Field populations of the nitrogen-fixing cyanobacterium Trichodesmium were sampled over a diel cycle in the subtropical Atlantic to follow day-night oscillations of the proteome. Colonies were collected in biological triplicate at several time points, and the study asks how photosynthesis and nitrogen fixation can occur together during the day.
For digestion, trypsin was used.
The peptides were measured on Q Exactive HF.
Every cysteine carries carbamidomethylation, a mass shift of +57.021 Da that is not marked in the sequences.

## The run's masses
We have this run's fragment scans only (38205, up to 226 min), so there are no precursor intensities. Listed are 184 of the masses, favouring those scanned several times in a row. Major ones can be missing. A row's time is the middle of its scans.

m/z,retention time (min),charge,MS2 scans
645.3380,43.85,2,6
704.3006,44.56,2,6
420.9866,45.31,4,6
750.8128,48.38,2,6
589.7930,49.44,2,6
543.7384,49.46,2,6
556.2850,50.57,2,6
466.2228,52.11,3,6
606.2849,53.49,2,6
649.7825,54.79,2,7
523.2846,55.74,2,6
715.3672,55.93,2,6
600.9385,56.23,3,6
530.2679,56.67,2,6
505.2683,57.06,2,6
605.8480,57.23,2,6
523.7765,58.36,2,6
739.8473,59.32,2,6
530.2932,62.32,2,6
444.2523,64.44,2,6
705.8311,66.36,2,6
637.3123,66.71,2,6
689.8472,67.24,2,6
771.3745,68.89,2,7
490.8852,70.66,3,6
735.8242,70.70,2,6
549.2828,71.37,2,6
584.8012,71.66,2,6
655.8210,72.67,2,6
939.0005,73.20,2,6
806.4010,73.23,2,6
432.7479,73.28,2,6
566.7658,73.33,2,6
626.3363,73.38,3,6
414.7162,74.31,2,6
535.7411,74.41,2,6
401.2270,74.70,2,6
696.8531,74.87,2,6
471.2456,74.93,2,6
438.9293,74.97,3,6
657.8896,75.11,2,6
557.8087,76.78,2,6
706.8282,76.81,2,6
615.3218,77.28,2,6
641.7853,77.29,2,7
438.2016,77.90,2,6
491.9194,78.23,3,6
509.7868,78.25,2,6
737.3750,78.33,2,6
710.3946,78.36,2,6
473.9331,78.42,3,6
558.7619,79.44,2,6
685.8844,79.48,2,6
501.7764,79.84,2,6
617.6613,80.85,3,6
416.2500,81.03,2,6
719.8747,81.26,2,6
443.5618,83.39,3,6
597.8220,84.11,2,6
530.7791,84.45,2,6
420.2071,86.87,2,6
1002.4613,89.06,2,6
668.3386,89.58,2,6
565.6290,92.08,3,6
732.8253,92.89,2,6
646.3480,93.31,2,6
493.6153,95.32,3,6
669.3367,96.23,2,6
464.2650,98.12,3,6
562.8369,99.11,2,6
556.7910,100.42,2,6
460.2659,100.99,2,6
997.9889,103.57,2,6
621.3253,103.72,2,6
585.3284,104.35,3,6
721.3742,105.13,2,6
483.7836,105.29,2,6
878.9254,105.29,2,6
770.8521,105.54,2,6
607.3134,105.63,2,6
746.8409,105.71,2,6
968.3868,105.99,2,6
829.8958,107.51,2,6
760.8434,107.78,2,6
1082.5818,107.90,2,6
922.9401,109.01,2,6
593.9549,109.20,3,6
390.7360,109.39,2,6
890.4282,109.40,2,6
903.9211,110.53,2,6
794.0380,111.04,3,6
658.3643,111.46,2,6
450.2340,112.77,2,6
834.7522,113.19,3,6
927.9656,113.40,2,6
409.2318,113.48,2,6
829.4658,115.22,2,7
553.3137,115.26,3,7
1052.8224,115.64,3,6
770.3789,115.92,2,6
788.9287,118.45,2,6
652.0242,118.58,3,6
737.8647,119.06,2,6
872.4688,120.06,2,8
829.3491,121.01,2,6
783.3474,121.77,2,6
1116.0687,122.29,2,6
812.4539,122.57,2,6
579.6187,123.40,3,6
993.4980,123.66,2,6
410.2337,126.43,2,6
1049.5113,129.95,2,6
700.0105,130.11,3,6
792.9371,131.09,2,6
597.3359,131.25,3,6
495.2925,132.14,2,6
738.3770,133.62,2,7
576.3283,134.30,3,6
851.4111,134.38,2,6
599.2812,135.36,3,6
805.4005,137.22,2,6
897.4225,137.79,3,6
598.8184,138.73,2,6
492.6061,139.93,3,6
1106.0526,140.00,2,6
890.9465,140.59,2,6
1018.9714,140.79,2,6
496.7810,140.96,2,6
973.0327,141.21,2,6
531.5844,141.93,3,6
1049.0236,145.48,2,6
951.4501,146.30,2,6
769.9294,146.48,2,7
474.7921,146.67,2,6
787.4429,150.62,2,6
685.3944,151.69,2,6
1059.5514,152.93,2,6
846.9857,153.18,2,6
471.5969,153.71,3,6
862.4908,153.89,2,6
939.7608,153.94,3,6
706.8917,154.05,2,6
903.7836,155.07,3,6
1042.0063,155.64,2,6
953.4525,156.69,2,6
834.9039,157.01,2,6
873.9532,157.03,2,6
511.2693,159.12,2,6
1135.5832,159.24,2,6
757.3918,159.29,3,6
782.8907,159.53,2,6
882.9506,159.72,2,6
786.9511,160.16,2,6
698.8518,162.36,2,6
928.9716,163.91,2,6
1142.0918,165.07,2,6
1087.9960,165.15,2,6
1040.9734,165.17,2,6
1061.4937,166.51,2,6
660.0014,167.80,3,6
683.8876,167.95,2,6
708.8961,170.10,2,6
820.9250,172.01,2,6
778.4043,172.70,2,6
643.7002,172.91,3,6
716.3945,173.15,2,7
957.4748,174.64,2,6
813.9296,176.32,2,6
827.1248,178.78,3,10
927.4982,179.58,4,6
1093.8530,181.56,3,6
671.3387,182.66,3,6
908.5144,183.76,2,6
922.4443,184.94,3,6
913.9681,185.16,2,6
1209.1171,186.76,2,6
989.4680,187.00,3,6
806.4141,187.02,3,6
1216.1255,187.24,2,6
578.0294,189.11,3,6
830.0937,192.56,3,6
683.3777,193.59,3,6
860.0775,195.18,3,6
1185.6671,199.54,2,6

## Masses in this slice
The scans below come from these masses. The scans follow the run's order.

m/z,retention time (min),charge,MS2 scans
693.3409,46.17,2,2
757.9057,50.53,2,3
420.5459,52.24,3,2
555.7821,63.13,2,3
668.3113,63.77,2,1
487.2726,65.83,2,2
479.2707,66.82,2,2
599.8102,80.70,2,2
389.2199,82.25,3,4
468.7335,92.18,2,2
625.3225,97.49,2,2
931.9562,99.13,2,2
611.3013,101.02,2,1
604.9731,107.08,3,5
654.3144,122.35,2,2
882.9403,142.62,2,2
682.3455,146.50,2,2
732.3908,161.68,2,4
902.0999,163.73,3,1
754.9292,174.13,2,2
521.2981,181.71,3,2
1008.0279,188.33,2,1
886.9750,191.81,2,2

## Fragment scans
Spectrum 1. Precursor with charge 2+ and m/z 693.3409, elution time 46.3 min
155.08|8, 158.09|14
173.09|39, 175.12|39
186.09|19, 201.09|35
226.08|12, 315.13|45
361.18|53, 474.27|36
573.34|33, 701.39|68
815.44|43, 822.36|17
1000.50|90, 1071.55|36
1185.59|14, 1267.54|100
Proposed peptide: AENAGQNGAVIGER
Estimated confidence: almost certain
Could also be: none found
Peaks accounted for: 175.12 y1 | 361.18 y3 | 474.27 y4 | 573.34 y5 | 701.39 y7 | 815.44 y8 | 1000.50 y10 | 1071.55 y11 | 1185.59 y12 | 201.09 b2 | 315.13 b3 | 158.09 y1-NH3 | 173.09 a2 | 186.09 internal NA

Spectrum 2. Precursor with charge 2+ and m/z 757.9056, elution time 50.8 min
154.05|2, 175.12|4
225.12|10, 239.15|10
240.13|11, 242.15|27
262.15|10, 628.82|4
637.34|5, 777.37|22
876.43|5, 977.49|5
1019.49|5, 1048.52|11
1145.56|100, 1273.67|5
Proposed peptide: IQKPATVGGPYNNR
Estimated confidence: almost certain
Could also be: none found
Peaks accounted for: 175.12 y1 | 777.37 y7 | 876.43 y8 | 977.49 y9 | 1048.52 y10 | 1145.56 y11 | 1273.67 y12 | 637.34 y12++ | 242.15 b2 | 628.82 y12-NH3++ | 225.12 b2-NH3

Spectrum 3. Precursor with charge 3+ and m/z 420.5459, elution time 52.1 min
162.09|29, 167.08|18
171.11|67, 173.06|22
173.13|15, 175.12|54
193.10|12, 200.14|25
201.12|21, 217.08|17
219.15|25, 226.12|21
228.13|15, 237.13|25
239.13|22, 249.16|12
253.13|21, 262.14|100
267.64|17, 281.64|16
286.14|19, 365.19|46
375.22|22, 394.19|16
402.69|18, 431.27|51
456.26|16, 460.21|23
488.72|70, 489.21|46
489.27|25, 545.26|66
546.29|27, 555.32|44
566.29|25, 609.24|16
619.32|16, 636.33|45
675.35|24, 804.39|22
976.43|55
Proposed peptide: GLLGDEEDRQK
Estimated confidence: almost certain
Could also be: none found
Peaks accounted for: 431.27 y3 | 546.29 y4 | 675.35 y5 | 804.39 y6 | 402.69 y6++ | 460.21 y7++ | 976.43 y8 | 488.72 y8++ | 545.26 y9++ | 171.11 b2 | 394.19 y6-NH3++ | 286.14 internal LGD

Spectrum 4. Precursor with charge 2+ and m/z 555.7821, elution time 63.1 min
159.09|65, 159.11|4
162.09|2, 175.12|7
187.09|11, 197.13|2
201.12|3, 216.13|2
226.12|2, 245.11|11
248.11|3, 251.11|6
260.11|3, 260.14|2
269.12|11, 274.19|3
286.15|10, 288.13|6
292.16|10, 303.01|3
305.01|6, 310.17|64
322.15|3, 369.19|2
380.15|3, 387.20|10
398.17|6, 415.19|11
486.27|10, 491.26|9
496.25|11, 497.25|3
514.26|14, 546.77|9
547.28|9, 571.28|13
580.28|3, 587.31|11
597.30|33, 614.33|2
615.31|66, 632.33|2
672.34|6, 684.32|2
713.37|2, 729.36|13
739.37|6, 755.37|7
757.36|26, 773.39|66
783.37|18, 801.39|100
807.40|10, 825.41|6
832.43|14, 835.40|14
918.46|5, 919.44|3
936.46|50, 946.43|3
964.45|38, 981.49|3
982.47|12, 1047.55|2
Proposed peptide: no reliable match

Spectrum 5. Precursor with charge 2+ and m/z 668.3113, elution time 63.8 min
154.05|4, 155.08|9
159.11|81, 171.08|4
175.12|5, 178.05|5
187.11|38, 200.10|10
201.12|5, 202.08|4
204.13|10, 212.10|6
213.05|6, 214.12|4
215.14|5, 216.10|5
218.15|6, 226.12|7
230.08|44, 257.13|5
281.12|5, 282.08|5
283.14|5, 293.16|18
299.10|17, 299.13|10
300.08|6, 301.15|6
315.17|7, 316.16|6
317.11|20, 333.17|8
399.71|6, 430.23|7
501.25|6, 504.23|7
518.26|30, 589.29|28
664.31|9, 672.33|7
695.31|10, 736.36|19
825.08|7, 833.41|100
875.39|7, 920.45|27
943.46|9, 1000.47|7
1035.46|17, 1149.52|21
Proposed peptide: SVNDSPFAGQEGK
Estimated confidence: almost certain
Could also be: none found
Peaks accounted for: 204.13 y2 | 333.17 y3 | 518.26 y5 | 589.29 y6 | 736.36 y7 | 833.41 y8 | 920.45 y9 | 1035.46 y10 | 1149.52 y11 | 187.11 b2 | 301.15 b3 | 875.39 b9 | 315.17 y3-H2O | 283.14 b3-H2O | 159.11 a2 | 202.08 internal ND-CO | 214.12 internal VN | 230.08 internal ND | 257.13 internal AGQ | 299.10 internal NDS-H2O | 316.16 internal PFA | 317.11 internal NDS | 501.25 internal PFAGQ

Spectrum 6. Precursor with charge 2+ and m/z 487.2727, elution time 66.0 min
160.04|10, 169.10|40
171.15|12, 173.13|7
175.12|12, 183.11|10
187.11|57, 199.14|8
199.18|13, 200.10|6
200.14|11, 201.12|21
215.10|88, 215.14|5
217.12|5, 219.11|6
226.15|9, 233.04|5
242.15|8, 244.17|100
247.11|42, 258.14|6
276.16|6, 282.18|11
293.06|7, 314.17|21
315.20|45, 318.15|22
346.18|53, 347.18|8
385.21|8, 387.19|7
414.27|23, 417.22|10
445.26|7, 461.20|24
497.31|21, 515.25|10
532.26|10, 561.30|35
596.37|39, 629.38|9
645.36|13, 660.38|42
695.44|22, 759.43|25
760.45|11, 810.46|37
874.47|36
Proposed peptide: VDVVM[Oxidation]VAPK
Estimated confidence: almost certain
Could also be: none found
Peaks accounted for: 244.17 y2 | 315.20 y3 | 414.27 y4 | 561.30 y5 | 660.38 y6 | 759.43 y7 | 874.47 y8 | 215.10 b2 | 314.17 b3 | 226.15 y2-H2O | 497.31 y5-CH4SO | 596.37 y6-CH4SO | 695.44 y7-CH4SO | 187.11 a2 | 169.10 internal AP | 171.15 internal VV-CO | 199.14 internal VV | 219.11 internal VM[Oxidation]-CO | 247.11 internal VM[Oxidation] | 318.15 internal M[Oxidation]VA | 346.18 internal VVM[Oxidation] | 417.22 internal VM[Oxidation]VA | 461.20 internal DVVM[Oxidation]

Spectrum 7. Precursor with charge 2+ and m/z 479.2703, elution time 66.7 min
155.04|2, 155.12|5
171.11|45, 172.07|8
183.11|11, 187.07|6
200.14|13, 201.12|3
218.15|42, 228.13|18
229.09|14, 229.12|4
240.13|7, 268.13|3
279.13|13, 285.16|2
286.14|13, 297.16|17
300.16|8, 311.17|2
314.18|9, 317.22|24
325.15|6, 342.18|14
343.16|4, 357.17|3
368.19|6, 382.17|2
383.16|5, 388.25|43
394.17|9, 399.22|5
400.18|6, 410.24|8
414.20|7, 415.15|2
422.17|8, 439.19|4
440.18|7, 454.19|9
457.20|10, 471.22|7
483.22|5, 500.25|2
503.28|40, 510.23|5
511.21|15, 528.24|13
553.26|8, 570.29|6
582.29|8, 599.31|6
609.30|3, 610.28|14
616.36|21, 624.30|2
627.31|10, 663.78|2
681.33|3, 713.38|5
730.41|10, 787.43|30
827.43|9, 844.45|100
Proposed peptide: LGGNLDAVAK
Estimated confidence: almost certain
Could also be: none found
Peaks accounted for: 218.15 y2 | 317.22 y3 | 388.25 y4 | 503.28 y5 | 616.36 y6 | 730.41 y7 | 787.43 y8 | 844.45 y9 | 171.11 b2 | 228.13 b3 | 342.18 b4 | 570.29 b6 | 201.12 y2-NH3 | 713.38 y7-NH3 | 827.43 y9-NH3 | 325.15 b4-NH3 | 553.26 b6-NH3 | 624.30 b7-NH3 | 200.14 a3 | 314.18 a4 | 172.07 internal GN | 187.07 internal DA | 229.09 internal GGN | 229.12 internal LD | 285.16 internal GNL | 286.14 internal DAV | 300.16 internal LDA | 357.17 internal DAVA | 399.22 internal LDAV | 400.18 internal GNLD | 414.20 internal NLDA

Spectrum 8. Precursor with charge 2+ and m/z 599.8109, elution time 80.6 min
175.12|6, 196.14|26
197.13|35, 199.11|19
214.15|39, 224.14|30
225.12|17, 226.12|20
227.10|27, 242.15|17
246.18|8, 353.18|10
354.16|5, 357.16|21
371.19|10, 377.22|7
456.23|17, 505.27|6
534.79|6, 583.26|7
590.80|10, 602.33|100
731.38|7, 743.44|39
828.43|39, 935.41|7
Proposed peptide: QLEPEPGAMVK
Estimated confidence: almost certain
Could also be: none found
Peaks accounted for: 246.18 y2 | 377.22 y3 | 505.27 y5 | 602.33 y6 | 731.38 y7 | 828.43 y8 | 242.15 b2 | 371.19 b3 | 224.14 b2-H2O | 225.12 b2-NH3 | 353.18 b3-H2O | 354.16 b3-NH3 | 214.15 a2 | 590.80 precursor-H2O++ | 199.11 internal EP-CO | 226.12 internal PGA | 227.10 internal EP | 357.16 internal PGAM | 456.23 internal PGAMV

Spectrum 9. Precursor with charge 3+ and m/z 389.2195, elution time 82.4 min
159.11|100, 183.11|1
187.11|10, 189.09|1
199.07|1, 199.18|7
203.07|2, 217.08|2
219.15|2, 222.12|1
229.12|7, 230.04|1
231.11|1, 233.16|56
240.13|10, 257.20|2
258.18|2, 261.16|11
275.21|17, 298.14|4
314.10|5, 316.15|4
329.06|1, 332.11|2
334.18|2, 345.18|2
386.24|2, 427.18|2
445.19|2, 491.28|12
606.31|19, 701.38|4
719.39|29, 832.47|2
Proposed peptide: SVFIIDSEKK
Estimated confidence: almost certain
Could also be: none found
Peaks accounted for: 275.21 y2 | 491.28 y4 | 606.31 y5 | 719.39 y6 | 832.47 y7 | 187.11 b2 | 334.18 b3 | 257.20 y2-H2O | 258.18 y2-NH3 | 386.24 y3-H2O | 701.38 y6-H2O | 159.11 a2 | 189.09 internal SE-CO | 199.07 internal SE-H2O | 203.07 internal DS | 217.08 internal SE | 229.12 internal ID | 233.16 internal FI-CO | 261.16 internal FI | 298.14 internal IDS-H2O | 314.10 internal DSE-H2O | 316.15 internal IDS | 332.11 internal DSE | 345.18 internal SEK | 445.19 internal IDSE

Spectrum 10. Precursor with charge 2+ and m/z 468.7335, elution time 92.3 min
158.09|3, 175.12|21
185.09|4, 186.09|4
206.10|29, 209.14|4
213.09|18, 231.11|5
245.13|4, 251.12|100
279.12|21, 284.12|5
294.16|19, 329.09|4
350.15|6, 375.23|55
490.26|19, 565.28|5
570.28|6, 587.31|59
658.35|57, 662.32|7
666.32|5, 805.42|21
Proposed peptide: MFAPDISR
Estimated confidence: almost certain
Could also be: none found
Peaks accounted for: 175.12 y1 | 375.23 y3 | 490.26 y4 | 587.31 y5 | 294.16 y5++ | 658.35 y6 | 805.42 y7 | 279.12 b2 | 350.15 b3 | 158.09 y1-NH3 | 245.13 y2-NH3 | 570.28 y5-NH3 | 251.12 a2 | 185.09 internal PD-CO | 213.09 internal PD | 284.12 internal APD

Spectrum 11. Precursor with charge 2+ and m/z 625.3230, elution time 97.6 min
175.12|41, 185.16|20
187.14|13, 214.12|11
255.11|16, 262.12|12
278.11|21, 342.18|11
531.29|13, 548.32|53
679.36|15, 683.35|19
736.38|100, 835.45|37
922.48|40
Proposed peptide: AAANSVGMPLYR
Estimated confidence: almost certain
Could also be: none found
Peaks accounted for: 175.12 y1 | 548.32 y4 | 679.36 y5 | 736.38 y6 | 835.45 y7 | 922.48 y8 | 214.12 b3 | 531.29 y4-NH3

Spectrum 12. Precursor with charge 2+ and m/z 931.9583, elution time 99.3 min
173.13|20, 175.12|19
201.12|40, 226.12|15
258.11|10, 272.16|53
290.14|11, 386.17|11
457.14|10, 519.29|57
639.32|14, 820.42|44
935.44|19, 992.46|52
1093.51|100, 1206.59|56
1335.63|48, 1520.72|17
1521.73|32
Proposed peptide: SLAAGQEITGDTSTLQDR
Estimated confidence: almost certain
Could also be: none found
Peaks accounted for: 175.12 y1 | 290.14 y2 | 820.42 y7 | 935.44 y8 | 992.46 y9 | 1093.51 y10 | 1206.59 y11 | 1335.63 y12 | 1520.72 y14 | 201.12 b2 | 272.16 b3 | 173.13 a2 | 258.11 internal QE | 386.17 internal AGQE | 1521.73 y14 isotope

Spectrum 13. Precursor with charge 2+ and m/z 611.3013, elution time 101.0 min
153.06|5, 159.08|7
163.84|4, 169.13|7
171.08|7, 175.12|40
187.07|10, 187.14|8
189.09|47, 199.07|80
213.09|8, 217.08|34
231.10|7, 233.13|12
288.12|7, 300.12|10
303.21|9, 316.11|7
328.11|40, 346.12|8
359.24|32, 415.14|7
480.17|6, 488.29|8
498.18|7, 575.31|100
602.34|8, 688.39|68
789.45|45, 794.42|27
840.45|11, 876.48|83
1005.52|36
Proposed peptide: DTESTISEAIR
Estimated confidence: almost certain
Could also be: none found
Peaks accounted for: 175.12 y1 | 359.24 y3 | 575.31 y5 | 688.39 y6 | 789.45 y7 | 876.48 y8 | 1005.52 y9 | 217.08 b2 | 346.12 b3 | 199.07 b2-H2O | 328.11 b3-H2O | 415.14 b4-H2O | 189.09 a2 | 213.09 internal TE-H2O | 231.10 internal TE | 288.12 internal SEA

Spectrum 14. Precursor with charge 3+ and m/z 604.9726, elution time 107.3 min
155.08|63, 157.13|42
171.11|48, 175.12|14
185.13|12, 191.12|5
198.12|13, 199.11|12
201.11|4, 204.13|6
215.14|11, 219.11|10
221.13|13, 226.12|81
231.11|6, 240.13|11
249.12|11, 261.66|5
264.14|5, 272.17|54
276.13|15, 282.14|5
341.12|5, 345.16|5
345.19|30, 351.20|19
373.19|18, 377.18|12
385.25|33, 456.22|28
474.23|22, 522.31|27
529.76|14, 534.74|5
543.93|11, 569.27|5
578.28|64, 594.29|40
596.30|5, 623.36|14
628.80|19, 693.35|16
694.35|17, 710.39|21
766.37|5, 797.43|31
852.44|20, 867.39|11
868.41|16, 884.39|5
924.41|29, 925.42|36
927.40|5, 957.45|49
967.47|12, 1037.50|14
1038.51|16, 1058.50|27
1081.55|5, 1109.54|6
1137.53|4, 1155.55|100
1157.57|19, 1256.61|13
Proposed peptide: ALPGAFTPTCSSTHLPR
Estimated confidence: almost certain
Could also be: none found
Peaks accounted for: 175.12 y1 | 272.17 y2 | 385.25 y3 | 522.31 y4 | 261.66 y4++ | 623.36 y5 | 710.39 y6 | 797.43 y7 | 957.45 y8 | 1058.50 y9 | 529.76 y9++ | 1155.55 y10 | 578.28 y10++ | 1256.61 y11 | 628.80 y11++ | 766.37 y14++ | 185.13 b2 | 1137.53 y10-H2O | 569.27 y10-H2O++ | 157.13 a2 | 155.08 internal PG | 171.11 internal TP-CO | 191.12 internal AF-CO | 199.11 internal TP | 219.11 internal AF | 221.13 internal FT-CO | 226.12 internal PGA | 231.11 internal FT-H2O | 249.12 internal FT | 276.13 internal GAF | 373.19 internal PGAF | 377.18 internal GAFT | 474.23 internal PGAFT

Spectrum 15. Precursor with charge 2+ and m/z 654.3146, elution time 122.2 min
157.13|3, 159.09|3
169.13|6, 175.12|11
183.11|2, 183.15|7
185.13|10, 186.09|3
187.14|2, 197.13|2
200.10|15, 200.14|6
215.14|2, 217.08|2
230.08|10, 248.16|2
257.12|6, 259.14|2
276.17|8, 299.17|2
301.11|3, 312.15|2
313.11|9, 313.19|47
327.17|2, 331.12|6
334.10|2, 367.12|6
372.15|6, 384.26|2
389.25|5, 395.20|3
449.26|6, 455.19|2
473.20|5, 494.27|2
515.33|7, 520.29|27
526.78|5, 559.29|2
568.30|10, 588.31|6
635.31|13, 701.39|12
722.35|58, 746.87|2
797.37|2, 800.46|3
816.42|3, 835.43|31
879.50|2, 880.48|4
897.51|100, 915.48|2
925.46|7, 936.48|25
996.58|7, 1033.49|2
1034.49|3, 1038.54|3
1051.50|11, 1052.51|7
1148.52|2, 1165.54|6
Proposed peptide: AANDTISDMLTR
Estimated confidence: almost certain
Could also be: none found
Peaks accounted for: 175.12 y1 | 276.17 y2 | 389.25 y3 | 520.29 y4 | 635.31 y5 | 722.35 y6 | 835.43 y7 | 936.48 y8 | 1051.50 y9 | 1165.54 y10 | 257.12 b3 | 372.15 b4 | 473.20 b5 | 259.14 y2-NH3 | 1033.49 y9-H2O | 1148.52 y10-NH3 | 455.19 b5-H2O | 301.11 internal AND | 313.11 internal NDT-H2O | 331.12 internal NDT | 334.10 internal SDM | 1034.49 y9-H2O isotope

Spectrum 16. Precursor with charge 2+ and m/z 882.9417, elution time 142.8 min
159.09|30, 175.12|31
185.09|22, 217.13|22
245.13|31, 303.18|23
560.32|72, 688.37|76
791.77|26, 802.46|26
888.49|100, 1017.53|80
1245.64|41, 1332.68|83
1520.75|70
Proposed peptide: unknown

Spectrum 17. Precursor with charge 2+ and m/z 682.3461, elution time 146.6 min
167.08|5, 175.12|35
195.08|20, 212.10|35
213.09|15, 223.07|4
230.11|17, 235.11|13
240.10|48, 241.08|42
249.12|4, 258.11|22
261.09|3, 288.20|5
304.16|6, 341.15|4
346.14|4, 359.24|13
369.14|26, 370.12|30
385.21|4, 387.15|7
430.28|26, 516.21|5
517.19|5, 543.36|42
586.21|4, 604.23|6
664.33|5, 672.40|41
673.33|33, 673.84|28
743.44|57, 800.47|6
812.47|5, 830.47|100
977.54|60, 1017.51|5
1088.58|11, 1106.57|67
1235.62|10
Proposed peptide: QEEFSAELAALR
Estimated confidence: almost certain
Could also be: none found
Peaks accounted for: 175.12 y1 | 288.20 y2 | 359.24 y3 | 430.28 y4 | 543.36 y5 | 672.40 y6 | 743.44 y7 | 830.47 y8 | 977.54 y9 | 1106.57 y10 | 1235.62 y11 | 258.11 b2 | 387.15 b3 | 812.47 y8-H2O | 240.10 b2-H2O | 241.08 b2-NH3 | 369.14 b3-H2O | 370.12 b3-NH3 | 516.21 b4-H2O | 517.19 b4-NH3 | 604.23 b5-NH3 | 230.11 a2 | 235.11 internal FS | 385.21 internal AELA

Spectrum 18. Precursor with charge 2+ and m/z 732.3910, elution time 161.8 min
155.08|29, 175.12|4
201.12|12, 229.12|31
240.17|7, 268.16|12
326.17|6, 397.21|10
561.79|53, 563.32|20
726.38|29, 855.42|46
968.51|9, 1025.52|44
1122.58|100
Proposed peptide: IDIPGIEYSITSR
Estimated confidence: almost certain
Could also be: none found
Peaks accounted for: 175.12 y1 | 563.32 y5 | 726.38 y6 | 855.42 y7 | 968.51 y8 | 1025.52 y9 | 1122.58 y10 | 561.79 y10++ | 229.12 b2 | 201.12 a2 | 155.08 internal PG | 268.16 internal IPG | 326.17 internal DIP | 397.21 internal PGIE

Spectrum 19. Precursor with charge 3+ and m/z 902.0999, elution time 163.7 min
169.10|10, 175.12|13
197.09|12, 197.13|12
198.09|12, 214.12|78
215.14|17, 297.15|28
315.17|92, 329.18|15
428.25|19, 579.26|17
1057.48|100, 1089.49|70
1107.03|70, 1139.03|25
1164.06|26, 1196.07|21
Proposed peptide: VNTLVGSALEAVRGEQAEADDEQM[Oxidation]R
Estimated confidence: highly likely
Could also be: none found
Peaks accounted for: 175.12 y1 | 579.26 y4 | 1089.49 y20++ | 1139.03 y21++ | 214.12 b2 | 315.17 b3 | 428.25 b4 | 1107.03 y21-CH4SO++ | 197.09 b2-NH3 | 297.15 b3-H2O | 197.13 internal TL-H2O | 215.14 internal TL | 329.18 internal NTL

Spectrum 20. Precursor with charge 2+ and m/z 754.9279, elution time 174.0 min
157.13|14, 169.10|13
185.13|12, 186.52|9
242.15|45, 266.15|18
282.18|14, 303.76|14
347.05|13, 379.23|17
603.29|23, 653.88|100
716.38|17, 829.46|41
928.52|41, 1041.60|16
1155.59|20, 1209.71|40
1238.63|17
Proposed peptide: TTPPAIVLLPEAMR
Estimated confidence: almost certain
Could also be: none found
Peaks accounted for: 603.29 y5 | 716.38 y6 | 829.46 y7 | 928.52 y8 | 1041.60 y9 | 1209.71 y11 | 653.88 y12++ | 157.13 internal AI-CO | 169.10 internal PA | 185.13 internal AI | 266.15 internal PPA | 282.18 internal PAI | 379.23 internal PPAI

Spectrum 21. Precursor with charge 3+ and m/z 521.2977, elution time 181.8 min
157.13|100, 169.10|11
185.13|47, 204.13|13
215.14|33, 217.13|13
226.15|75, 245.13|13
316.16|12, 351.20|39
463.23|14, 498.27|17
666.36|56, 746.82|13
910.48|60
Proposed peptide: ALEIPKPFPAFFGK
Estimated confidence: highly likely
Could also be: none found
Peaks accounted for: 204.13 y2 | 351.20 y3 | 498.27 y4 | 666.36 y6 | 910.48 y8 | 185.13 b2 | 157.13 a2 | 169.10 internal PA | 217.13 internal PF-CO | 226.15 internal PK | 245.13 internal PF

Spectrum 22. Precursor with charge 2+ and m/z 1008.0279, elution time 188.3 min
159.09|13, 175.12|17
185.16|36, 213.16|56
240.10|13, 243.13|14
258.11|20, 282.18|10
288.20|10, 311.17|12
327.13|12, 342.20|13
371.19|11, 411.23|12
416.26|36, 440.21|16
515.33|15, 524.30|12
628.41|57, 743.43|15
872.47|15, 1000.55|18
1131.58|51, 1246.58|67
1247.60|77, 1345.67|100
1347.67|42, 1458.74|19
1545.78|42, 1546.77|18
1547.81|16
Proposed peptide: VLEQAVIDM[Oxidation]QEDLVQLR
Estimated confidence: almost certain
Could also be: none found
Peaks accounted for: 175.12 y1 | 288.20 y2 | 416.26 y3 | 515.33 y4 | 628.41 y5 | 743.43 y6 | 872.47 y7 | 1000.55 y8 | 1545.78 y13 | 213.16 b2 | 342.20 b3 | 185.16 a2 | 371.19 internal LEQ

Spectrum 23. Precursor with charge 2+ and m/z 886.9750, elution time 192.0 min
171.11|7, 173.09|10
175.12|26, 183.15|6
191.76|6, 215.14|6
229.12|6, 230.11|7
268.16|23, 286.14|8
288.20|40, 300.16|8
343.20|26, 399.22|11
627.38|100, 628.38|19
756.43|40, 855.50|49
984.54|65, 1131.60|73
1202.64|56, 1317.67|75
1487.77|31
Proposed peptide: ATLGLDAFEVEPLELR
Estimated confidence: almost certain
Could also be: none found
Peaks accounted for: 175.12 y1 | 288.20 y2 | 627.38 y5 | 756.43 y6 | 855.50 y7 | 984.54 y8 | 1131.60 y9 | 1202.64 y10 | 1317.67 y11 | 1487.77 y13 | 173.09 b2 | 343.20 b4 | 268.16 b3-H2O | 171.11 internal LG | 215.14 internal TL | 229.12 internal LD | 286.14 internal GLD | 300.16 internal LDA | 399.22 internal LGLD

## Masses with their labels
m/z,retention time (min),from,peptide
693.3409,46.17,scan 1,AENAGQNGAVIGER
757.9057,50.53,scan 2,IQKPATVGGPYNNR
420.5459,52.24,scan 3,GLLGDEEDRQK
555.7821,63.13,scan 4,unknown
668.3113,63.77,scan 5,SVNDSPFAGQEGK
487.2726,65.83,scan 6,VDVVM[Oxidation]VAPK
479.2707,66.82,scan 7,LGGNLDAVAK
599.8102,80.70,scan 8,QLEPEPGAMVK
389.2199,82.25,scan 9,SVFIIDSEKK
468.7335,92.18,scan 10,MFAPDISR
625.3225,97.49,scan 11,AAANSVGMPLYR
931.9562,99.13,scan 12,SLAAGQEITGDTSTLQDR
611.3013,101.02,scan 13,DTESTISEAIR
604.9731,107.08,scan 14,ALPGAFTPTCSSTHLPR
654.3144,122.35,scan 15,AANDTISDMLTR
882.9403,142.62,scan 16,unknown
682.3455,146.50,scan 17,QEEFSAELAALR
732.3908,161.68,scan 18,IDIPGIEYSITSR
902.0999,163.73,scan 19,VNTLVGSALEAVRGEQAEADDEQM[Oxidation]R
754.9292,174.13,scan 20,TTPPAIVLLPEAMR
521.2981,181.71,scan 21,ALEIPKPFPAFFGK
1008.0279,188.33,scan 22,VLEQAVIDM[Oxidation]QEDLVQLR
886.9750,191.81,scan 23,ATLGLDAFEVEPLELR